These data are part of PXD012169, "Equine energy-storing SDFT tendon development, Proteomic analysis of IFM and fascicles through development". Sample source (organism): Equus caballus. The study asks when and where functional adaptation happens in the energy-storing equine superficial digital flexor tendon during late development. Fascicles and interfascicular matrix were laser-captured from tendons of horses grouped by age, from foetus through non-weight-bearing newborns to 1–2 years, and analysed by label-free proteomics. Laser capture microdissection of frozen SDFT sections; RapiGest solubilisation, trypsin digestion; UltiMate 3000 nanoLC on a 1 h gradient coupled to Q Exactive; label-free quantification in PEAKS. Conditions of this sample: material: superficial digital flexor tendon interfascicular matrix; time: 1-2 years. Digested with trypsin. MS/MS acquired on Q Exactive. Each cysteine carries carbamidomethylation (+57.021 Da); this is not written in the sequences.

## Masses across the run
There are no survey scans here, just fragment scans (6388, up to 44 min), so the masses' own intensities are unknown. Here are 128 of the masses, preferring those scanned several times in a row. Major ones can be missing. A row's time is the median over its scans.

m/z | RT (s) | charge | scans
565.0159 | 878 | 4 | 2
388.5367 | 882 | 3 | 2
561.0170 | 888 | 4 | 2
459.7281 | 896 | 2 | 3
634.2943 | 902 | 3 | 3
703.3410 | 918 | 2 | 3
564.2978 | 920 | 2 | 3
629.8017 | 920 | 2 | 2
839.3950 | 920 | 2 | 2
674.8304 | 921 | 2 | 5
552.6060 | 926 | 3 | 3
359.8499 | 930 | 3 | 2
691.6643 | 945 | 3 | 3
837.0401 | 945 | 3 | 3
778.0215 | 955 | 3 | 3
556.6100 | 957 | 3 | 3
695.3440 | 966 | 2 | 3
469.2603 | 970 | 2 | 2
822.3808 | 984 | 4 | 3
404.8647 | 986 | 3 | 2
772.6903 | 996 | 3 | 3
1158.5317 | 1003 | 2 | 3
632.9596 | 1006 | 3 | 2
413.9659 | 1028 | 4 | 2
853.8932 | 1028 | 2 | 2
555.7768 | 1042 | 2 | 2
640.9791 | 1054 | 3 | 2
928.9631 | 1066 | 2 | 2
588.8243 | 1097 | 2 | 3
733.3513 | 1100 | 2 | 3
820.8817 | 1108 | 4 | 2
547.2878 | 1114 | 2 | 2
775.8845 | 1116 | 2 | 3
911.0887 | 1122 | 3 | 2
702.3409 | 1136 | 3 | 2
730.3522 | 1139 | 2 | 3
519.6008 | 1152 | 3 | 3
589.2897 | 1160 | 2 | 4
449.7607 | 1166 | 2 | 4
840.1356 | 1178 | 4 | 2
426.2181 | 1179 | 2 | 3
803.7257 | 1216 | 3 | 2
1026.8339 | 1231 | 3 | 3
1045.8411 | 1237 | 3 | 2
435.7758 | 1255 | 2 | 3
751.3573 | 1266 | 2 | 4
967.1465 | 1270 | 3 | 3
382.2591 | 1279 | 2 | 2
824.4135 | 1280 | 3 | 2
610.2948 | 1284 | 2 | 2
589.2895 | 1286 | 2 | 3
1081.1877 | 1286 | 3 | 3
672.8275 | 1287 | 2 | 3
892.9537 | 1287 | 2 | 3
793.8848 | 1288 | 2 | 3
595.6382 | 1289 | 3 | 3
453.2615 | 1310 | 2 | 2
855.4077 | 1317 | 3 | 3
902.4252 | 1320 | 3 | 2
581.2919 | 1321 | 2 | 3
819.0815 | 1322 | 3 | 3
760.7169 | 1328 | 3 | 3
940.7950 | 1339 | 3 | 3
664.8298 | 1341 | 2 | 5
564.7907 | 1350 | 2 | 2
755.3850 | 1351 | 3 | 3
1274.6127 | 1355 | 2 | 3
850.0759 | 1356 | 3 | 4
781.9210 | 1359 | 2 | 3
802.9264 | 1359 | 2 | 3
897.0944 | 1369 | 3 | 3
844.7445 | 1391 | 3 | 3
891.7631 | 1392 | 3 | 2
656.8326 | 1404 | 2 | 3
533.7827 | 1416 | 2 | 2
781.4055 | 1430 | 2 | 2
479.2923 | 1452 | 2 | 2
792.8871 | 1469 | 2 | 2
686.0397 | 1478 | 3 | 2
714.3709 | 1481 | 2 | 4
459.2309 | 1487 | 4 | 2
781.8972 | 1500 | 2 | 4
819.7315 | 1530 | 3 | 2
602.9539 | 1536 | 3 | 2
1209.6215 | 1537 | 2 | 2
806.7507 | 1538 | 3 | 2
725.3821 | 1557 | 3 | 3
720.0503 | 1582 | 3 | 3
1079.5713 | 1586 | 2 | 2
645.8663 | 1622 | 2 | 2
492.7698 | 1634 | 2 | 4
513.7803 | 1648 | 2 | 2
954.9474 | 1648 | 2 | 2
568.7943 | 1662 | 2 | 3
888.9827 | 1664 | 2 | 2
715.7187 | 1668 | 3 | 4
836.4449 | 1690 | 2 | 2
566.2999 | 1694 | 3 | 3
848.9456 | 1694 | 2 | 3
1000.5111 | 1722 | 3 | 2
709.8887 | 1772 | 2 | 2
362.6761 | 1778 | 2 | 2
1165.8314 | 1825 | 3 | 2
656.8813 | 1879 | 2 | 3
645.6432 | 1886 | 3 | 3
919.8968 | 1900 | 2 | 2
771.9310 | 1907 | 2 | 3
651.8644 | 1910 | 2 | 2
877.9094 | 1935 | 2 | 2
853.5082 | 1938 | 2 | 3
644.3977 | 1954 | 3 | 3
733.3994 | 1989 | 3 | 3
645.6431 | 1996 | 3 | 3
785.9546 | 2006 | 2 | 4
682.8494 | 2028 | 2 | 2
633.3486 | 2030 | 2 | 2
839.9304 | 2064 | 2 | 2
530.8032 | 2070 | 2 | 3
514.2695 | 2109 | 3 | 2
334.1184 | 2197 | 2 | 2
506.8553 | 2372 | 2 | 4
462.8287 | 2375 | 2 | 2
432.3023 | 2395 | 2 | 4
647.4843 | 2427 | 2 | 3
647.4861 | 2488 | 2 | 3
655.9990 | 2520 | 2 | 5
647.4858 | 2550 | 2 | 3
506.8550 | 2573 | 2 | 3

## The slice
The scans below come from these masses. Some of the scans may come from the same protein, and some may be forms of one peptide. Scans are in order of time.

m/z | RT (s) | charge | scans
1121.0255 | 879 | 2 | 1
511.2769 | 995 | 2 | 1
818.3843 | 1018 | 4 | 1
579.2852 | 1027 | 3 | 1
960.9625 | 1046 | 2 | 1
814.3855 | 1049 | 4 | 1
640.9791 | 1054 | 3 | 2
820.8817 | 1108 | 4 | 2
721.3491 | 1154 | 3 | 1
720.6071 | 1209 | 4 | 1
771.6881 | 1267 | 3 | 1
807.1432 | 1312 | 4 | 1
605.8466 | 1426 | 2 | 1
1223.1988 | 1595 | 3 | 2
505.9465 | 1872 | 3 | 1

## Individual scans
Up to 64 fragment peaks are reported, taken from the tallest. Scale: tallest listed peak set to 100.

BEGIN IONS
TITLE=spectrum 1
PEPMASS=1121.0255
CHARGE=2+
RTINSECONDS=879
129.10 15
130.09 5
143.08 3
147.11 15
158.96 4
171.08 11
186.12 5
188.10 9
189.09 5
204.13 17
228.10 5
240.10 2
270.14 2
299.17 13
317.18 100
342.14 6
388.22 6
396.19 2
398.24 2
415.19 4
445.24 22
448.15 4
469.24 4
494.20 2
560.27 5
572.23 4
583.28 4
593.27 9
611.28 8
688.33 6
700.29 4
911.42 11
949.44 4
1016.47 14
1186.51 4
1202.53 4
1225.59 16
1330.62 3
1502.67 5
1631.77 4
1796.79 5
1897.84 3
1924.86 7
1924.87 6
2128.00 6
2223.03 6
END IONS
Likeliest peptide: GGP(+15.99)GGP(+15.99)GVKGDKGEP(+15.99)GSAGADGAP(+15.99)GK
Reliability: medium
Alternatives: none close
Annotated peaks: y1 +K 147.11 | y2 +G 204.13 | y3 +P(+15.99) 317.18 | y4 +A 388.22 | y5 +G 445.24 | y6 +D 560.27 | y8 +GA 688.33 | y12 1016.47 | y14 +GE 1202.53 | y15 +K 1330.62 | y17 +GD 1502.67 | b3 +GGP(+15.99) 228.10 | b5 +GG 342.14 | b8 +P(+15.99)GV 611.28 | b11 +KGD 911.42 | b14 +KGE 1225.59 | b21 1796.79 | b23 +GA 1924.86 | y1-H2O 129.10 | y1-NH3 130.09 | y2-H2O 186.12 | y3-H2O 299.17 | b7-H2O 494.20 | b8-H2O 593.27 | a8 583.28 | int. GP(+15.99)-CO 143.08 | int. GP(+15.99) 171.08 | int. P(+15.99)GV 270.14 | int. P(+15.99)GVK 398.24

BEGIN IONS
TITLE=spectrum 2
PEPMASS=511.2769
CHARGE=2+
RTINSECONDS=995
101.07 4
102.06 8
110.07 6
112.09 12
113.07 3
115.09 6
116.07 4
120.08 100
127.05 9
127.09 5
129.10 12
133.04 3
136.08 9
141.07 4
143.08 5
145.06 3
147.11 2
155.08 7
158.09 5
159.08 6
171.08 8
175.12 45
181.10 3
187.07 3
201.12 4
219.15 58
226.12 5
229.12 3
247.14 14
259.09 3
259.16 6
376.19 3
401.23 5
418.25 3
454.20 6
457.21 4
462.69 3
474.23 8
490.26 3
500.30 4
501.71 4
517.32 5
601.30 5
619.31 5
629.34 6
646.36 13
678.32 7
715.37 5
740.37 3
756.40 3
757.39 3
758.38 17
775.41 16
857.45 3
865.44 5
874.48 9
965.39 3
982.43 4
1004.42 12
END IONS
Likeliest peptide: FVEEVSRR
Reliability: high
Alternatives: none close
Annotated peaks: y1 +R 175.12 | y3 +SR 418.25 | y4 +V 517.32 | y4(2+) 259.16 | y5 +E 646.36 | y6 +E 775.41 | y7 +V 874.48 | b2 +FV 247.14 | b3 +E 376.19 | y1-NH3 158.09 | y3-NH3 401.23 | y4-NH3 500.30 | y5-NH3 629.34 | y6-H2O 757.39 | y6-NH3 758.38 | y7-NH3 857.45 | a2 219.15 | int. VE-CO 201.12 | int. VE 229.12 | int. EE 259.09 | immonium E 102.06 | immonium R-NH3 112.09 | immonium F 120.08

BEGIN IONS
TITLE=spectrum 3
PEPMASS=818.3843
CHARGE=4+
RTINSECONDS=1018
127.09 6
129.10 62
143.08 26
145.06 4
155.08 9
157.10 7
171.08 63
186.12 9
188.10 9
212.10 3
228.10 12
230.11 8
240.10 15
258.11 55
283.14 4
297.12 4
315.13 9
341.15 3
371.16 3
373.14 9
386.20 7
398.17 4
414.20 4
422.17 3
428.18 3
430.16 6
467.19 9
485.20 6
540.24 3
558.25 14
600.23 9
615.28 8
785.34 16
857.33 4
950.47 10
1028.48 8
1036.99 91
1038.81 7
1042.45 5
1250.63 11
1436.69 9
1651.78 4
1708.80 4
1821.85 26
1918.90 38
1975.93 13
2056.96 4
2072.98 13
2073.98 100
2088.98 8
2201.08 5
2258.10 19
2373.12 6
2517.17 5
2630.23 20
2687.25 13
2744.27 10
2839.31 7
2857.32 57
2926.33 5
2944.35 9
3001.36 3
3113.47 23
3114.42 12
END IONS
Likeliest peptide: GVP(+15.99)GSP(+15.99)GGP(+15.99)GSDGKPGPP(+15.99)GSQGESGRP(+15.99)GPPGP(+15.99)SGPR
Reliability: very low
Alternatives: GVP(+15.99)GSP(+15.99)GGP(+15.99)GSDGKPGPP(+15.99)GSQGESGRPGPP(+15.99)GP(+15.99)SGPR (very low); GVP(+15.99)GSP(+15.99)GGP(+15.99)GSDGKPGPP(+15.99)GSQGESGRP(+15.99)GPPGPSGP(+15.99)R (very low); GVP(+15.99)GSP(+15.99)GGP(+15.99)GSDGKPGPP(+15.99)GSQGESGRPGPP(+15.99)GPSGP(+15.99)R (very low)
The site of the modification is ambiguous.
Annotated peaks for the leading candidate: y10 950.47 | y13 +SGR 1250.63 | y15 +GE 1436.69 | y17 +SQ 1651.78 | y18 +G 1708.80 | y19 +P(+15.99) 1821.85 | y20 +P 1918.90 | y21 +G 1975.93 | y22 +P 2072.98 | y22(2+) 1036.99 | y23 +K 2201.08 | y24 +G 2258.10 | y25 +D 2373.12 | y27 +GS 2517.17 | y28 +P(+15.99) 2630.23 | y29 +G 2687.25 | y30 +G 2744.27 | y31 +P(+15.99) 2857.32 | y32 +S 2944.35 | y33 +G 3001.36 | y34 +P(+15.99) 3114.42 | y34(3+) 1038.81 | b2 +GV 157.10 | b5 +P(+15.99)GS 414.20 | y22-NH3(2+) 1028.48 | y31-H2O 2839.31 | y32-H2O 2926.33 | a2 129.10 | a5 386.20 | int. PG-CO 127.09 | int. P(+15.99)G-CO 143.08 | int. GS 145.06 | int. PG 155.08 | int. P(+15.99)G 171.08 | int. GK 186.12 | int. P(+15.99)GG 228.10 | int. P(+15.99)GS-H2O 240.10 | int. P(+15.99)GS 258.11 | int. QGE-H2O 297.12 | int. QGE 315.13 | int. P(+15.99)GGP(+15.99) 341.15 | int. P(+15.99)GSP(+15.99) 371.16 | int. P(+15.99)GSD 373.14 | int. P(+15.99)GGP(+15.99)G 398.17 | int. P(+15.99)GSP(+15.99)G 428.18 | int. P(+15.99)GSDG 430.16 | int. P(+15.99)GSP(+15.99)GG 485.20 | int. PP(+15.99)GSQG 540.24 | int. P(+15.99)GSDGK 558.25

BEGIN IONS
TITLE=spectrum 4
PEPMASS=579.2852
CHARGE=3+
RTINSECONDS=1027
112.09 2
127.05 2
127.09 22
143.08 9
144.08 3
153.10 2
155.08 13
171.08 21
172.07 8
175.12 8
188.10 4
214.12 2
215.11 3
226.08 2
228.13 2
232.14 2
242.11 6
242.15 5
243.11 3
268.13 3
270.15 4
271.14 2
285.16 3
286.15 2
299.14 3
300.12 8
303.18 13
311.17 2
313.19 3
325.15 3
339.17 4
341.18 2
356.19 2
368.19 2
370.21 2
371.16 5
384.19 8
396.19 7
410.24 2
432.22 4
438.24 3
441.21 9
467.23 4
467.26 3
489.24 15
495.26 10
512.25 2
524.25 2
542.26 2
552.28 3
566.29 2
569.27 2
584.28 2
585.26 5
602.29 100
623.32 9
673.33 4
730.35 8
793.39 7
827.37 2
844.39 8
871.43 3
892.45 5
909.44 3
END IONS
Likeliest peptide: GPP(+15.99)GAVGAP(+15.99)GVNGAP(+15.99)GEAGR
Reliability: medium
Alternatives: none close
Annotated peaks: y1 +R 175.12 | y2 +G 232.14 | y3 +A 303.18 | y4 +E 432.22 | y5 +G 489.24 | y6 +P(+15.99) 602.29 | y7 +A 673.33 | y8 +G 730.35 | y9 +N 844.39 | b2 +GP 155.08 | b3 +P(+15.99) 268.13 | b4 +G 325.15 | b5 +A 396.19 | b6 +V 495.26 | b7 +G 552.28 | b8 +A 623.32 | b10 +P(+15.99)G 793.39 | b11 +V 892.45 | y2-NH3 215.11 | y3-NH3 286.15 | y6-H2O 584.28 | y6-NH3 585.26 | y9-NH3 827.37 | a2 127.09 | a5 368.19 | a6 467.26 | int. P(+15.99)G-CO 143.08 | int. NG-CO 144.08 | int. P(+15.99)G 171.08 | int. NG 172.07 | int. VN 214.12 | int. GAV 228.13 | int. P(+15.99)GA 242.11 | int. NGA 243.11 | int. P(+15.99)GV 270.15 | int. GVN 271.14 | int. GAVG 285.16 | int. GAP(+15.99)G 299.14 | int. P(+15.99)GE 300.12 | int. PP(+15.99)GA 339.17 | int. P(+15.99)GAV 341.18 | int. AP(+15.99)GE 371.16 | int. P(+15.99)GVN 384.19 | int. PP(+15.99)GAV 438.24 | int. P(+15.99)GVNG 441.21 | int. P(+15.99)GVNGA 512.25 | immonium R-NH3 112.09

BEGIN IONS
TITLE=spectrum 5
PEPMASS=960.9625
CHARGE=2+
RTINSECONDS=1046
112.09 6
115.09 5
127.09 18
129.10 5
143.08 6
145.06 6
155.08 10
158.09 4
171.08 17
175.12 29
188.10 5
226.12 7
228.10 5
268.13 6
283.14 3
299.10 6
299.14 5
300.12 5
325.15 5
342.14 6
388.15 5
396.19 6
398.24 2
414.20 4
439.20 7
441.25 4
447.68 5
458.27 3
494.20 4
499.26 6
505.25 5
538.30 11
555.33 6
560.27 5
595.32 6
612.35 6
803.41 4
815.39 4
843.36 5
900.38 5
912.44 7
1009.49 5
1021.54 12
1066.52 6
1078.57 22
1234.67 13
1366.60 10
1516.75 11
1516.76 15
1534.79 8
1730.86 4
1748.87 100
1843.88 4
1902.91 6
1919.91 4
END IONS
Likeliest peptide: GDSGAP(+15.99)GERGPP(+15.99)GAAGPP(+15.99)GLR
Reliability: very low
Alternatives: none close
Annotated peaks: y1 +R 175.12 | y4 +P(+15.99)GL 458.27 | y5 +P 555.33 | y6 +G 612.35 | y11 1021.54 | y12 +G 1078.57 | y13 +R 1234.67 | y19 1748.87 | b5 388.15 | b9 843.36 | b10 +G 900.38 | b16 1366.60 | y1-NH3 158.09 | y4-NH3 441.25 | y5-NH3 538.30 | y6-NH3 595.32 | y16-NH3 1516.75 | y19-H2O 1730.86 | b4-H2O 299.10 | a2 145.06 | int. AA-CO 115.09 | int. GP-CO 127.09 | int. AA 143.08 | int. GP 155.08 | int. P(+15.99)G 171.08 | int. AGP 226.12 | int. GPP(+15.99) 268.13 | int. GAP(+15.99)G 299.14 | int. P(+15.99)GE 300.12 | int. GPP(+15.99)G 325.15 | immonium R-NH3 112.09

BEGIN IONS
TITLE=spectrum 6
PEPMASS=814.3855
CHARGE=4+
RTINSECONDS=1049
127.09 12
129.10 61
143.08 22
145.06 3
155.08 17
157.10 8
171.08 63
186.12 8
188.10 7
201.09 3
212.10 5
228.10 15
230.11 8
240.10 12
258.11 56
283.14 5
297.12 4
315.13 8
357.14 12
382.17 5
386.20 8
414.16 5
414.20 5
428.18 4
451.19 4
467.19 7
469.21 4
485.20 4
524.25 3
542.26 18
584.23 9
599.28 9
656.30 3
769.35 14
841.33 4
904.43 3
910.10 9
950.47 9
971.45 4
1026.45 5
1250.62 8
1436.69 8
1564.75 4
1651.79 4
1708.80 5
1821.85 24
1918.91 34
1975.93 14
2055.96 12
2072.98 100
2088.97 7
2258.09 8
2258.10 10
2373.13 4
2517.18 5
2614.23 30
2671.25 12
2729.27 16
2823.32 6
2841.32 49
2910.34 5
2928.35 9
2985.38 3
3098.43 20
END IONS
Likeliest peptide: GVP(+15.99)GSP(+15.99)GGPGSDGKPGPP(+15.99)GSQGESGRP(+15.99)GPP(+15.99)GPSGPR
Reliability: low
Alternatives: none close
Annotated peaks: y10 950.47 | y13 +SGR 1250.62 | y15 +GE 1436.69 | y16 +Q 1564.75 | y17 +S 1651.79 | y18 +G 1708.80 | y19 +P(+15.99) 1821.85 | y20 +P 1918.91 | y21 +G 1975.93 | y22 +P 2072.98 | y24 +GK 2258.09 | y25 +D 2373.13 | y27 +GS 2517.18 | y28 +P 2614.23 | y29 +G 2671.25 | y30(3+) +G 910.10 | y31 +P(+15.99) 2841.32 | y32 +S 2928.35 | y33 +G 2985.38 | y34 +P(+15.99) 3098.43 | b2 +GV 157.10 | b5 +P(+15.99)GS 414.20 | y22-NH3 2055.96 | y31-H2O 2823.32 | y32-H2O 2910.34 | a2 129.10 | a5 386.20 | int. GP-CO 127.09 | int. P(+15.99)G-CO 143.08 | int. GS 145.06 | int. GP 155.08 | int. P(+15.99)G 171.08 | int. GK 186.12 | int. SP(+15.99) 201.09 | int. GGP 212.10 | int. P(+15.99)GG 228.10 | int. P(+15.99)GS-H2O 240.10 | int. P(+15.99)GS 258.11 | int. QGE-H2O 297.12 | int. QGE 315.13 | int. PGSD 357.14 | int. P(+15.99)GGPG 382.17 | int. PGSDG 414.16 | int. P(+15.99)GSP(+15.99)G 428.18 | int. P(+15.99)GGPGS 469.21 | int. P(+15.99)GSP(+15.99)GG 485.20 | int. PGSDGK 542.26

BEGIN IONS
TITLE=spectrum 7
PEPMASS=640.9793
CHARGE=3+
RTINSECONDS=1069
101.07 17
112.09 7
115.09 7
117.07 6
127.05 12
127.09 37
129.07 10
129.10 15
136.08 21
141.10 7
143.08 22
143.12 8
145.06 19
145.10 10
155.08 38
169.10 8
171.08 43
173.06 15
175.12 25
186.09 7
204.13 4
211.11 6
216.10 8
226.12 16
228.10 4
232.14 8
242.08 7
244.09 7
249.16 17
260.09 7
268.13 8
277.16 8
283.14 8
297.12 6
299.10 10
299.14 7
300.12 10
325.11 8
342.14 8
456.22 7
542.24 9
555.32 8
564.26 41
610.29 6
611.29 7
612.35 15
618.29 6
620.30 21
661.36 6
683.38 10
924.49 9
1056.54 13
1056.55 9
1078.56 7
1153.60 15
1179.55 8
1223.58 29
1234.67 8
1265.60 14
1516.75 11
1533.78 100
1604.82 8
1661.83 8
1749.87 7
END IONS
Likeliest peptide: GDSGAP(+15.99)GERGPP(+15.99)GAAGPP(+15.99)GLR
Reliability: medium
Alternatives: none close
Annotated peaks: y1 +R 175.12 | y5 555.32 | y6 +G 612.35 | y7 +A 683.38 | y10 +P(+15.99)GA 924.49 | y12 +GP 1078.56 | y13 +R 1234.67 | y16 +P(+15.99)GE 1533.78 | y17 +A 1604.82 | y18 +G 1661.83 | b2 +GD 173.06 | b3 +S 260.09 | y16-NH3 1516.75 | b3-H2O 242.08 | b4-H2O 299.10 | a2 145.06 | int. SGA 216.10 | int. AGP 226.12 | int. GPP(+15.99) 268.13 | int. GAP(+15.99)G 299.14 | int. P(+15.99)GE 300.12 | int. P(+15.99)GER 456.22 | int. P(+15.99)GERGP 610.29 | immonium R-NH3 112.09

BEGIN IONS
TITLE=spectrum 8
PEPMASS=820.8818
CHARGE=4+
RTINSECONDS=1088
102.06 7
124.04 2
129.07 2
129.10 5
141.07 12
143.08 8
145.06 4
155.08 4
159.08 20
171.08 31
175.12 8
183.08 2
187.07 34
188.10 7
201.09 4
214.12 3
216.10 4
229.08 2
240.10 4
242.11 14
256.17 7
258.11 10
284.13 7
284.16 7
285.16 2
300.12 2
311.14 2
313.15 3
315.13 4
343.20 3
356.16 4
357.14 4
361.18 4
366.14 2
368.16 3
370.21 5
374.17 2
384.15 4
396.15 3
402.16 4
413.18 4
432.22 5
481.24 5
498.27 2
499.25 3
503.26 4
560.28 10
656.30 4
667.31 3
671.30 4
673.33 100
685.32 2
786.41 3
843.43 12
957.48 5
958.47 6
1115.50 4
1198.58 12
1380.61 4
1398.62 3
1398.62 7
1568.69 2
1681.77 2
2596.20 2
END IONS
Likeliest peptide: GEAGSP(+15.99)GIP(+15.99)GAKGEDGKDGSPGEP(+15.99)GANGLP(+15.99)GAAGER
Reliability: very low
Alternatives: GEAGSP(+15.99)GIPGAKGEDGKDGSP(+15.99)GEP(+15.99)GANGLP(+15.99)GAAGER (very low)
The site of the modification is ambiguous.
Annotated peaks for the leading candidate: y1 +R 175.12 | y3 +GE 361.18 | y4 +A 432.22 | y5 +A 503.26 | y6 +G 560.28 | y7 +P(+15.99) 673.33 | y8 +L 786.41 | y9 +G 843.43 | y10 +N 957.48 | y13 +P(+15.99)GA 1198.58 | y28 2596.20 | b2 +GE 187.07 | b3 +A 258.11 | b4 +G 315.13 | b5 +S 402.16 | b8 +P(+15.99)GI 685.32 | y7-NH3 656.30 | b3-H2O 240.10 | b5-H2O 384.15 | b8-H2O 667.31 | a2 159.08 | a5 374.17 | int. AG 129.07 | int. AA 143.08 | int. GS 145.06 | int. PG 155.08 | int. P(+15.99)G 171.08 | int. EA-H2O 183.08 | int. EA 201.09 | int. AGS 216.10 | int. P(+15.99)GA 242.11 | int. PGE 284.13 | int. P(+15.99)GI 284.16 | int. NGL 285.16 | int. GEP(+15.99) 300.12 | int. P(+15.99)GAA 313.15 | int. P(+15.99)GAN 356.16 | int. DGSP 357.14 | int. P(+15.99)GAK 370.21 | int. P(+15.99)GANG 413.18 | immonium E 102.06

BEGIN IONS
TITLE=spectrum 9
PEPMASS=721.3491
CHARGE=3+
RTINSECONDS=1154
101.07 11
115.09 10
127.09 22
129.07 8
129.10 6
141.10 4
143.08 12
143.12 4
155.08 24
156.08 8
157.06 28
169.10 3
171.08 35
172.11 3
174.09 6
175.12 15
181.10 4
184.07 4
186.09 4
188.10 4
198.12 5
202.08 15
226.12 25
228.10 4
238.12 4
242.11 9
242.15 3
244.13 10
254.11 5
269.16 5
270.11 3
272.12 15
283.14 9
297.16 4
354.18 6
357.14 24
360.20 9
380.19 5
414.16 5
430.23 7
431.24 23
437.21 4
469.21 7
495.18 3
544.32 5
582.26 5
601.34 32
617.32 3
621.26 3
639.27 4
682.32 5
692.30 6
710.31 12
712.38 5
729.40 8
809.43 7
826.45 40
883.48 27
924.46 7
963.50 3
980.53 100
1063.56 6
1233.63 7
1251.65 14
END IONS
Likeliest peptide: AGTLSITEFADM(+15.99)LSGNASGFR with an M+1 precursor
Reliability: low
Alternatives: QRVEQFARAFPMPGFDEH (very low)
Another sequence also explains some of the peaks.
Annotated peaks for the leading candidate: y1 +R 175.12 | y12(2+) 621.26 | b2 +AG 129.07 | b5 +TLS 430.23 | a2 101.07

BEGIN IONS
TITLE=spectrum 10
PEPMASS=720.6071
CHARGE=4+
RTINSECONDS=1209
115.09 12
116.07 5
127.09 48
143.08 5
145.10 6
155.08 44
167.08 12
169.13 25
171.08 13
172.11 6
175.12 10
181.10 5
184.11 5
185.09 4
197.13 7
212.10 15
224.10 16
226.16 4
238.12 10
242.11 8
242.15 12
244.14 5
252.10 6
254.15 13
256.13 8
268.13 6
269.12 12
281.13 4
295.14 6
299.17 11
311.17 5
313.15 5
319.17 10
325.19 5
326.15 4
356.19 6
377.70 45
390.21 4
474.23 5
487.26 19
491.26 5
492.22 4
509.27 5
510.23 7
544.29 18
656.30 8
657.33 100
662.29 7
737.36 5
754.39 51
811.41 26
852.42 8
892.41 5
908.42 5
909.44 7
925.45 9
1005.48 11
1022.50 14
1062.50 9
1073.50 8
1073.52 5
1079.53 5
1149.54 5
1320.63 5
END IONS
Likeliest peptide: GP(+15.99)KGENGPVGPTGPVGAAGPSGPNGPP(+15.99)GPAGSR
Reliability: very low
Alternatives: none close
Annotated peaks: y1 +R 175.12 | y3 +GS 319.17 | y4 +A 390.21 | y5 +P 487.26 | y5(2+) 244.14 | y6 +G 544.29 | y7 +P(+15.99) 657.33 | y8 +P 754.39 | y8(2+) 377.70 | y9 +G 811.41 | y10 +N 925.45 | y11 +P 1022.50 | y12 +G 1079.53 | y15 +GPS 1320.63 | b2 +GP(+15.99) 171.08 | b3 +K 299.17 | b4 +G 356.19 | b7 +ENG 656.30 | b9 +PV 852.42 | b10 +G 909.44 | y8-NH3 737.36 | y10-NH3 908.42 | y11-NH3 1005.48 | y12-NH3 1062.50 | y13-NH3 1149.54 | b10-NH3 892.41 | a2 143.08 | int. GP-CO 127.09 | int. GP 155.08 | int. PS-H2O 167.08 | int. PV-CO 169.13 | int. PN-CO 184.11 | int. PS 185.09 | int. PV 197.13 | int. PN 212.10 | int. GPS-H2O 224.10 | int. GPT-H2O 238.12 | int. GPS 242.11 | int. P(+15.99)K 242.15 | int. GPV 254.15 | int. GPT 256.13 | int. GPP(+15.99) 268.13 | int. NGP 269.12 | int. GPVG 311.17 | int. GPTG 313.15 | int. PVGA 325.19 | int. GPNG 326.15 | int. PVGPTG 509.27 | int. PSGPNG 510.23

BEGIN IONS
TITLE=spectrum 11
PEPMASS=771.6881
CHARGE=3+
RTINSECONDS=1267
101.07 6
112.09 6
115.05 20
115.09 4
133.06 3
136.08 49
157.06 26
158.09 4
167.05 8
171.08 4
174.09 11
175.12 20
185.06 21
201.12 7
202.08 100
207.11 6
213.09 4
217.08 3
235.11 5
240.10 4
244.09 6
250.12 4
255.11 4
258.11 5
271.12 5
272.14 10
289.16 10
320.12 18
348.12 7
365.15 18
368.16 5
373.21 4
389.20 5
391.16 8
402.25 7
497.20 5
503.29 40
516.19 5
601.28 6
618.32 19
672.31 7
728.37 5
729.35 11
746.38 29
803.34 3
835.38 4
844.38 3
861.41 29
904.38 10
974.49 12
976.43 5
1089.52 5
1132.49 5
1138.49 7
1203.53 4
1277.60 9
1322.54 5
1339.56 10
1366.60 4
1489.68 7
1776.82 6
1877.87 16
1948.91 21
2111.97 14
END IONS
Likeliest peptide: SNYATMRPDSTDIDQDTINR
Reliability: high
Alternatives: none close
Annotated peaks: y1 +R 175.12 | y2 +N 289.16 | y3 +I 402.25 | y4 +T 503.29 | y5 +D 618.32 | y6 +Q 746.38 | y7 +D 861.41 | y8 +I 974.49 | y9 +D 1089.52 | y11 +ST 1277.60 | y13 +PD 1489.68 | y15 +MR 1776.82 | y16 +T 1877.87 | y17 +A 1948.91 | y18 +Y 2111.97 | b2 +SN 202.08 | b3 +Y 365.15 | b12 1339.56 | y1-NH3 158.09 | y2-NH3 272.14 | y6-H2O 728.37 | y6-NH3 729.35 | y7-NH3 844.38 | b2-NH3 185.06 | b3-NH3 348.12 | b12-NH3 1322.54 | a2 174.09 | int. YA-CO 207.11 | int. PD 213.09 | int. TD 217.08 | int. YA 235.11 | int. DQ 244.09 | int. TMR 389.20 | int. PDSTD 516.19 | immonium Q 101.07 | immonium R-NH3 112.09 | immonium Y 136.08

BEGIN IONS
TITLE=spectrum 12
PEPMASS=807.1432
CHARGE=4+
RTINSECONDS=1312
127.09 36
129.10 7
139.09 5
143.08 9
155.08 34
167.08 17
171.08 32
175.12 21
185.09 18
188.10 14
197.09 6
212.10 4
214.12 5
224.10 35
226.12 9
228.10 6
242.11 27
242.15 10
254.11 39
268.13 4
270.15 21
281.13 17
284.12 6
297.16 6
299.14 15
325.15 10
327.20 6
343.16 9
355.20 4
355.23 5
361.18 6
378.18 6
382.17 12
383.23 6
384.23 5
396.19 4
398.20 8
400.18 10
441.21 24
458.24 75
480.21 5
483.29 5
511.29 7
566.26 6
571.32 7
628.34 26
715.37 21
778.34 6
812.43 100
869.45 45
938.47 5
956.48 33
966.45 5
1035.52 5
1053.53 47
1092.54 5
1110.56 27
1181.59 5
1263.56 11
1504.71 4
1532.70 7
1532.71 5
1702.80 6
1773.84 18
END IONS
Likeliest peptide: GPSGPP(+15.99)GPDGNKGEP(+15.99)GVLGAP(+15.99)GTAGPSGPSGLPGER
Reliability: medium
Alternatives: none close
Annotated peaks: y1 +R 175.12 | y3 +GE 361.18 | y4 +P 458.24 | y5 +L 571.32 | y6 +G 628.34 | y7 +S 715.37 | y8 +P 812.43 | y9 +G 869.45 | y10 +S 956.48 | y11 +P 1053.53 | y12 +G 1110.56 | y13 +A 1181.59 | b2 +GP 155.08 | b3 +S 242.11 | b4 +G 299.14 | b5 +P 396.19 | b7 +P(+15.99)G 566.26 | b9 +PD 778.34 | b14 1263.56 | b17 +P(+15.99)GV 1532.70 | b19 +LG 1702.80 | b20 +A 1773.84 | y4-NH3 441.21 | y8-NH3(2+) 398.20 | y10-H2O 938.47 | y11-H2O 1035.52 | y12-H2O 1092.54 | b3-H2O 224.10 | b4-H2O 281.13 | b5-H2O 378.18 | a2 127.09 | a3 214.12 | a17 1504.71 | int. P(+15.99)G-CO 143.08 | int. PS-H2O 167.08 | int. P(+15.99)G 171.08 | int. PS 185.09 | int. AGP 226.12 | int. LGA 242.15 | int. GPP(+15.99) 268.13 | int. P(+15.99)GV 270.15 | int. PGE 284.12 | int. GPP(+15.99)G 325.15 | int. GVLG 327.20 | int. AP(+15.99)GT 343.16 | int. LGAP(+15.99) 355.20 | int. P(+15.99)GVL 383.23 | int. P(+15.99)GTAG 400.18 | int. PP(+15.99)GPD 480.21 | int. P(+15.99)GVLGA 511.29

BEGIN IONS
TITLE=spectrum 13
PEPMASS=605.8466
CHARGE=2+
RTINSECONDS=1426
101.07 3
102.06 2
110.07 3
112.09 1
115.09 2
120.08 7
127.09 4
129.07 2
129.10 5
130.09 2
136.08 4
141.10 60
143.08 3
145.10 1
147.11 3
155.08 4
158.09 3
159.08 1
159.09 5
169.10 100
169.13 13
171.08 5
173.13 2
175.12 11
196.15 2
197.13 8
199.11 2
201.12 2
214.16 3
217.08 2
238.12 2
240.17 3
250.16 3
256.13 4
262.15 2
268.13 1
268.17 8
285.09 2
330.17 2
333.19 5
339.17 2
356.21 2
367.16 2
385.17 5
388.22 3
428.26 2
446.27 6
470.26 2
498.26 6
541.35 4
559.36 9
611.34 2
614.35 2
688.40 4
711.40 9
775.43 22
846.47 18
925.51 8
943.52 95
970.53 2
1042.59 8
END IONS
Likeliest peptide: APVPASELLASR
Reliability: high
Alternatives: none close
Annotated peaks: y1 +R 175.12 | y2 +S 262.15 | y3 +A 333.19 | y4 +L 446.27 | y5 +L 559.36 | y6 +E 688.40 | y7 +S 775.43 | y7(2+) 388.22 | y8 +A 846.47 | y9 +P 943.52 | y10 +V 1042.59 | b2 +AP 169.10 | b3 +V 268.17 | y1-NH3 158.09 | y4-H2O 428.26 | y5-H2O 541.35 | y9-H2O 925.51 | b3-H2O 250.16 | a2 141.10 | a3 240.17 | int. AS 159.08 | int. PV-CO 169.13 | int. PV 197.13 | int. SE 217.08 | int. PAS-H2O 238.12 | int. PAS 256.13 | int. SEL 330.17 | int. PASE 385.17 | int. PASEL 498.26 | int. PASELL 611.34 | immonium E 102.06 | immonium R-NH3 112.09

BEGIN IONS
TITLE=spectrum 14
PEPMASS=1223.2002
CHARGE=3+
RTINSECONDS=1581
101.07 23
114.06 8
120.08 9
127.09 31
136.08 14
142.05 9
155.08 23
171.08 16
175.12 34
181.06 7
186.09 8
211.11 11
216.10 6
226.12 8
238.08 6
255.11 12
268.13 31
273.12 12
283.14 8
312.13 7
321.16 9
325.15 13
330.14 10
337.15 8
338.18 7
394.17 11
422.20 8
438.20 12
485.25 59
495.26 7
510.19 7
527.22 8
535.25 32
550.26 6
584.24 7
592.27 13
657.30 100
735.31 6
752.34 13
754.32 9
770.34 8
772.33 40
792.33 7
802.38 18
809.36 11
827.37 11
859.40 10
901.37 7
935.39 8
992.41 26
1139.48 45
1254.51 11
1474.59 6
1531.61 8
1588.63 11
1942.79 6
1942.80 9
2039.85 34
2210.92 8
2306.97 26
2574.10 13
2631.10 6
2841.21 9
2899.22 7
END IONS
Likeliest peptide: GSQGSQGPAGPP(+15.99)GPP(+15.99)GPP(+15.99)GPP(+15.99)GPSGGGYDFGYDGDFYR
Reliability: low
Alternatives: none close
Annotated peaks: y1 +R 175.12 | y2 +Y 338.18 | y3 +F 485.25 | y5 +GD 657.30 | y6 +D 772.33 | y7 +Y 935.39 | y8 +G 992.41 | y9 +F 1139.48 | y10 +D 1254.51 | y12 +GY 1474.59 | y13 +G 1531.61 | y14 +G 1588.63 | y18 1942.79 | y19 +P 2039.85 | y22 +PP(+15.99)G 2306.97 | y25 +PP(+15.99)G 2574.10 | y26 +G 2631.10 | y28 +PP(+15.99) 2841.21 | b3 +GSQ 273.12 | b4 +G 330.14 | b9 770.34 | b10 +G 827.37 | y2-NH3 321.16 | y6-H2O 754.32 | b3-H2O 255.11 | b4-H2O 312.13 | b6-H2O 527.22 | b7-H2O 584.24 | b9-H2O 752.34 | b10-H2O 809.36 | int. GP-CO 127.09 | int. GP 155.08 | int. P(+15.99)G 171.08 | int. QG 186.09 | int. PP(+15.99) 211.11 | int. SQ 216.10 | int. GPA 226.12 | int. GPP(+15.99) 268.13 | int. QGP 283.14 | int. GPP(+15.99)G 325.15 | int. P(+15.99)GPP(+15.99)G 438.20 | int. PP(+15.99)GPP(+15.99)G 535.25 | immonium Q 101.07 | immonium F 120.08 | immonium Y 136.08

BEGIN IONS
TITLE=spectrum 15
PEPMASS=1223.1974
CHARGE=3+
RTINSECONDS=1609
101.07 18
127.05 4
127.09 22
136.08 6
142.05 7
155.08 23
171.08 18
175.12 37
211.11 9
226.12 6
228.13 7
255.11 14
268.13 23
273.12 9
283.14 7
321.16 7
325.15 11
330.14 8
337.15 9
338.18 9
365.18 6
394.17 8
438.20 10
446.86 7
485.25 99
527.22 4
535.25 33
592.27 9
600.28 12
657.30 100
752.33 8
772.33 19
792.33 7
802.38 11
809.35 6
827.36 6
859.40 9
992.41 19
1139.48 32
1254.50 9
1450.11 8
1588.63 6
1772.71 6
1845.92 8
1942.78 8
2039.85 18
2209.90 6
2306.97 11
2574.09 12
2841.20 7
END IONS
Likeliest peptide: GSQGSQGPAGP(+15.99)PGP(+15.99)PGPP(+15.99)GPP(+15.99)GPSGGGYDFGYDGDFYR
Reliability: very low
Alternatives: GSQGSQGPAGP(+15.99)PGPP(+15.99)GPP(+15.99)GPPGP(+15.99)SGGGYDFGYDGDFYR (very low); GSQGSQGPAGPP(+15.99)GP(+15.99)PGPP(+15.99)GPPGP(+15.99)SGGGYDFGYDGDFYR (very low)
The site of the modification is ambiguous.
Annotated peaks for the leading candidate: y1 +R 175.12 | y2 +Y 338.18 | y3 +F 485.25 | y4 +D 600.28 | y5 +G 657.30 | y6 +D 772.33 | y8 +GY 992.41 | y9 +F 1139.48 | y10 +D 1254.50 | y14 1588.63 | y16 +PS 1772.71 | y18 +P(+15.99)G 1942.78 | y19 +P 2039.85 | y21 +P(+15.99)G 2209.90 | y22 +P 2306.97 | y25 +P(+15.99)PG 2574.09 | y28 +P(+15.99)PG 2841.20 | b3 +GSQ 273.12 | b4 +G 330.14 | b10 827.36 | y2-NH3 321.16 | b2-H2O 127.05 | b3-H2O 255.11 | b6-H2O 527.22 | b9-H2O 752.33 | b10-H2O 809.35 | int. GP-CO 127.09 | int. GP 155.08 | int. GP(+15.99) 171.08 | int. P(+15.99)P 211.11 | int. GPA 226.12 | int. GP(+15.99)P 268.13 | int. QGP 283.14 | int. GP(+15.99)PG 325.15 | int. PGP(+15.99)P 365.18 | int. P(+15.99)GPP(+15.99)G 438.20 | int. P(+15.99)PGP(+15.99)PG 535.25 | immonium Q 101.07 | immonium Y 136.08

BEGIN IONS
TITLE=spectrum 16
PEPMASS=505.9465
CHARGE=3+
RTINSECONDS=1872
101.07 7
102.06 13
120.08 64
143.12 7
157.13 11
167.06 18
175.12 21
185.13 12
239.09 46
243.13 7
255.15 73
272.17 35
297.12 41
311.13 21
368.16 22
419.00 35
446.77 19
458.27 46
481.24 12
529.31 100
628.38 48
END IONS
Likeliest peptide: EGQALEFLVASVPR
Reliability: fairly high
Alternatives: none close
Annotated peaks: y1 +R 175.12 | y2 +P 272.17 | y4 +SV 458.27 | y5 +A 529.31 | y6 +V 628.38 | y2-NH3 255.15 | b3-H2O 297.12 | b4-H2O 368.16 | b5-H2O 481.24 | a1 102.06 | int. AL-CO 157.13 | int. AL 185.13 | int. LE 243.13 | immonium Q 101.07 | immonium F 120.08

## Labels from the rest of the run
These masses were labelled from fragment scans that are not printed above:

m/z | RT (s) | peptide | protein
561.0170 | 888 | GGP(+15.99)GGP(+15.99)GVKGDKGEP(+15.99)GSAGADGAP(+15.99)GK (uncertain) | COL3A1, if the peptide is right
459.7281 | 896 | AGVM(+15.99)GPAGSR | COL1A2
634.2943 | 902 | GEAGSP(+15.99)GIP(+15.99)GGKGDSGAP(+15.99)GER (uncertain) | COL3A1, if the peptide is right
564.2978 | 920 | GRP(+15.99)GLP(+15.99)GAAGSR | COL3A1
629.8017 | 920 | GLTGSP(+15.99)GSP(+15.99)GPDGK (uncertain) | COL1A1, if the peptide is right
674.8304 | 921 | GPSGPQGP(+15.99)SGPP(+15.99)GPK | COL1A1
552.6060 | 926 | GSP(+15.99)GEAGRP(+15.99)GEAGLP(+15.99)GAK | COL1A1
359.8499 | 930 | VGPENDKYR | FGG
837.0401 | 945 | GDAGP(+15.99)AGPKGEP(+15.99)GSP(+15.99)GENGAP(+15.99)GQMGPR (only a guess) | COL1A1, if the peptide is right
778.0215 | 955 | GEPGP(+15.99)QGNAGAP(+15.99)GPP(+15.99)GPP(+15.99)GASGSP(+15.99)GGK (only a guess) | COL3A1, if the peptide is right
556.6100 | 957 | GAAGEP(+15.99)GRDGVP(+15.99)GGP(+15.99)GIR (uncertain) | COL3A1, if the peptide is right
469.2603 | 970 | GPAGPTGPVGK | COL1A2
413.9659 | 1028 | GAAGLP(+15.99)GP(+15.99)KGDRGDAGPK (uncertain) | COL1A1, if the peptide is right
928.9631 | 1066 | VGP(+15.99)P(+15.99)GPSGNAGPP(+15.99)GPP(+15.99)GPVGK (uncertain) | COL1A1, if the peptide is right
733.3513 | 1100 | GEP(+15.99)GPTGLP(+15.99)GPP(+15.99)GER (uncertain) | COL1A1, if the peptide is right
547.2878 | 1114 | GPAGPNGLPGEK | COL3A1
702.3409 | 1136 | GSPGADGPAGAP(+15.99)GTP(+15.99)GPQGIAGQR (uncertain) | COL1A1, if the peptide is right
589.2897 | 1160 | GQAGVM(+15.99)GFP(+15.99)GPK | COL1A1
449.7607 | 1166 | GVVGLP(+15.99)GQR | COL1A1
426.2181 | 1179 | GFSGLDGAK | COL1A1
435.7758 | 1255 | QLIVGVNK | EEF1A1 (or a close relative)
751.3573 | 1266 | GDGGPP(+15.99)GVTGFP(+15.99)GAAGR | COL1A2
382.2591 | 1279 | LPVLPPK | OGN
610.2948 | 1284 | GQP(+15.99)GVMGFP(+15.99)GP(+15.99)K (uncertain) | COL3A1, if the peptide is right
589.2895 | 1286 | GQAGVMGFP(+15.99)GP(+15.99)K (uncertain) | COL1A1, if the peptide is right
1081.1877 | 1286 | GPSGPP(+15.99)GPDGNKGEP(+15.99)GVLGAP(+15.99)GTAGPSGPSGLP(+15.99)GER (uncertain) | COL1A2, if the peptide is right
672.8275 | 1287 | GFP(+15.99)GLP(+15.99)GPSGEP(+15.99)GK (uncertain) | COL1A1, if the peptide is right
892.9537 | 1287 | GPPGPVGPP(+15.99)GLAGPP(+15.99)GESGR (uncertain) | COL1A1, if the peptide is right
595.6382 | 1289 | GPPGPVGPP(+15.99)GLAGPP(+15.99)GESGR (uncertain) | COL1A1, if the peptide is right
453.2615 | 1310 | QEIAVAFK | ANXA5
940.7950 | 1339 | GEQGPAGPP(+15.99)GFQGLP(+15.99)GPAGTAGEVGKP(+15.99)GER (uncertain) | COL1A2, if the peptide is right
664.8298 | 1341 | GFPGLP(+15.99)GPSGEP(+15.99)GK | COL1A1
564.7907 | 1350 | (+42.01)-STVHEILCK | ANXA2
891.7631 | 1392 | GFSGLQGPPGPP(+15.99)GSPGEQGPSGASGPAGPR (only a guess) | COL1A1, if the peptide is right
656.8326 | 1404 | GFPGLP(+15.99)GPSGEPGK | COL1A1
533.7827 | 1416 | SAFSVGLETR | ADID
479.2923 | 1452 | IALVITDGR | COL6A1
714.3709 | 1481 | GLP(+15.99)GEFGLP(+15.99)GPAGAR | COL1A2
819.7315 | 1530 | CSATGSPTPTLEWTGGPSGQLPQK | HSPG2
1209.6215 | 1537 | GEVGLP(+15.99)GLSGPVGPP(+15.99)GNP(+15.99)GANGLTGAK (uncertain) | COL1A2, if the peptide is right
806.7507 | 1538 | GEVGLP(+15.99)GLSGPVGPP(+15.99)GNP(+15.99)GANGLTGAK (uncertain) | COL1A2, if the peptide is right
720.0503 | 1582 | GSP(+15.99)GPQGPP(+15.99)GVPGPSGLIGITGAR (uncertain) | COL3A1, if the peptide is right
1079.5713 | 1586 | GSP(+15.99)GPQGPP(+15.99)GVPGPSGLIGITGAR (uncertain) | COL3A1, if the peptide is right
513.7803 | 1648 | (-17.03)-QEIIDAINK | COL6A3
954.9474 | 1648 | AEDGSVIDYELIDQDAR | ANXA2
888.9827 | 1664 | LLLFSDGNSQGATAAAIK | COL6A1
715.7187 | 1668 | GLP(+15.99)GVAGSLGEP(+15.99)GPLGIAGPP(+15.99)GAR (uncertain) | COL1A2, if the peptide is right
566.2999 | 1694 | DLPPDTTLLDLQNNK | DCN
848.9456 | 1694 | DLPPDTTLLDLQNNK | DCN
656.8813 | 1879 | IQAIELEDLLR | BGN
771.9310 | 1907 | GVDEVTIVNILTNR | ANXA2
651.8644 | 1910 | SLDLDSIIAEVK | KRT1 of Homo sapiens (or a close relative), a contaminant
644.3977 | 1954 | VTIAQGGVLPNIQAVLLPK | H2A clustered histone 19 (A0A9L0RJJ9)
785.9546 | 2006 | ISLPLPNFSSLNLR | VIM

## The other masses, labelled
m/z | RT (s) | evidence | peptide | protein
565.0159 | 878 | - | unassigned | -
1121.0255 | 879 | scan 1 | GGP(+15.99)GGP(+15.99)GVKGDKGEP(+15.99)GSAGADGAP(+15.99)GK (uncertain) | COL3A1, if the peptide is right
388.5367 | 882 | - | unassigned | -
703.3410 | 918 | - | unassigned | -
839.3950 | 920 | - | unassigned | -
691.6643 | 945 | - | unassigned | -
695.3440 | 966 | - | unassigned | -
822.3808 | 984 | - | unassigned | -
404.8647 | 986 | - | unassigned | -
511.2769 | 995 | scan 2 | FVEEVSRR | COL6A2
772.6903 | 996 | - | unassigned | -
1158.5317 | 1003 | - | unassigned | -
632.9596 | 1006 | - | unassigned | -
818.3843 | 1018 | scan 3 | GVP(+15.99)GSP(+15.99)GGP(+15.99)GSDGKPGPP(+15.99)GSQGESGRP(+15.99)GPPGP(+15.99)SGPR (only a guess) | COL3A1, if the peptide is right
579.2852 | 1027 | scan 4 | GPP(+15.99)GAVGAP(+15.99)GVNGAP(+15.99)GEAGR (uncertain) | COL1A2, if the peptide is right
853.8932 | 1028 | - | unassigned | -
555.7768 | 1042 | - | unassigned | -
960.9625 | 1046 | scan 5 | GDSGAP(+15.99)GERGPP(+15.99)GAAGPP(+15.99)GLR (only a guess) | COL3A1, if the peptide is right
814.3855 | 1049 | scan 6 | GVP(+15.99)GSP(+15.99)GGPGSDGKPGPP(+15.99)GSQGESGRP(+15.99)GPP(+15.99)GPSGPR (uncertain) | COL3A1, if the peptide is right
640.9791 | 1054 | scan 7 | GDSGAP(+15.99)GERGPP(+15.99)GAAGPP(+15.99)GLR (uncertain) | COL3A1, if the peptide is right
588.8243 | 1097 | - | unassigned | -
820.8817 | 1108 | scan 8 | GEAGSP(+15.99)GIP(+15.99)GAKGEDGKDGSPGEP(+15.99)GANGLP(+15.99)GAAGER (only a guess) | COL3A1, if the peptide is right
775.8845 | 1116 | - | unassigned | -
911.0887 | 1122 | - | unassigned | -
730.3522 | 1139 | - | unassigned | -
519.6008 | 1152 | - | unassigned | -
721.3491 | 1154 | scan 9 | AGTLSITEFADM(+15.99)LSGNASGFR with an M+1 precursor (uncertain) | PLEC, if the peptide is right
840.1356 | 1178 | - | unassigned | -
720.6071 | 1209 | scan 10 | GP(+15.99)KGENGPVGPTGPVGAAGPSGPNGPP(+15.99)GPAGSR (only a guess) | COL1A2, if the peptide is right
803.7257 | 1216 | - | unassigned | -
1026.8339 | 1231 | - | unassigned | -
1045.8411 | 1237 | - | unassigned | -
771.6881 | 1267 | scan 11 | SNYATMRPDSTDIDQDTINR | COL6A2
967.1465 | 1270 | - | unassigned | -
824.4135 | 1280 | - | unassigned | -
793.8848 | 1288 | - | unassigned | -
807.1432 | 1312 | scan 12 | GPSGPP(+15.99)GPDGNKGEP(+15.99)GVLGAP(+15.99)GTAGPSGPSGLPGER (uncertain) | COL1A2, if the peptide is right
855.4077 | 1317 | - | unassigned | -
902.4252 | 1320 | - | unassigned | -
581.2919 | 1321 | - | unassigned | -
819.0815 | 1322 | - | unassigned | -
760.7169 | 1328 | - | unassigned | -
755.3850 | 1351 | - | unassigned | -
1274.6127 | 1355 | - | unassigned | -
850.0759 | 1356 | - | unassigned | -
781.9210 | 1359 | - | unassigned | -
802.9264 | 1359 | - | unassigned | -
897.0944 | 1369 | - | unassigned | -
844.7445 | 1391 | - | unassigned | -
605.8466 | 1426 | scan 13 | APVPASELLASR | PLEC
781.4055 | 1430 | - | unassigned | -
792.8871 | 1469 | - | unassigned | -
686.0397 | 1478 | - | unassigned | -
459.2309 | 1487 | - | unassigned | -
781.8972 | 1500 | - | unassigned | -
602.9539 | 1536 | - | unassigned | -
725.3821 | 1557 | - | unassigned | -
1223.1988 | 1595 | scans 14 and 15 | GSQGSQGPAGPP(+15.99)GPP(+15.99)GPP(+15.99)GPP(+15.99)GPSGGGYDFGYDGDFYR (uncertain) | COL1A2, if the peptide is right
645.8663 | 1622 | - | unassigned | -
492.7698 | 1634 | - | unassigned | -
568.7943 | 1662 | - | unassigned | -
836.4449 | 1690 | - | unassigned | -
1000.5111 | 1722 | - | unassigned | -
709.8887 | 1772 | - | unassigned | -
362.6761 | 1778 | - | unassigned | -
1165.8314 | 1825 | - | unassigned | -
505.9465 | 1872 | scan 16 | EGQALEFLVASVPR | LAMB2
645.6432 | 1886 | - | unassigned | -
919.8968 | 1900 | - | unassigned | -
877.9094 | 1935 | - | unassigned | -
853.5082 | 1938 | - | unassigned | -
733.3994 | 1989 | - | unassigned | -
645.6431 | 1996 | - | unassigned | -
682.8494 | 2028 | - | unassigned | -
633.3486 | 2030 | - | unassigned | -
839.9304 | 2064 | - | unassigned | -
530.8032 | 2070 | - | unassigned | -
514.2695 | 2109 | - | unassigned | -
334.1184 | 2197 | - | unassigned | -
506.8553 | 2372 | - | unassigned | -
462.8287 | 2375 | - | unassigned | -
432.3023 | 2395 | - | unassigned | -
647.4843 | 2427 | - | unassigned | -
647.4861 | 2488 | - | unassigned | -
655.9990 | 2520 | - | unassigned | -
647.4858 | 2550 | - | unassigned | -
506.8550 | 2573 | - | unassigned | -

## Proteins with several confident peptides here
- Scans 2 and 11: 2 peptides of Collagen alpha-2(VI) chain (COL6A2, A0A9L0T114). These scans cover residues 209-228 and 850-857 of its 1014 residues.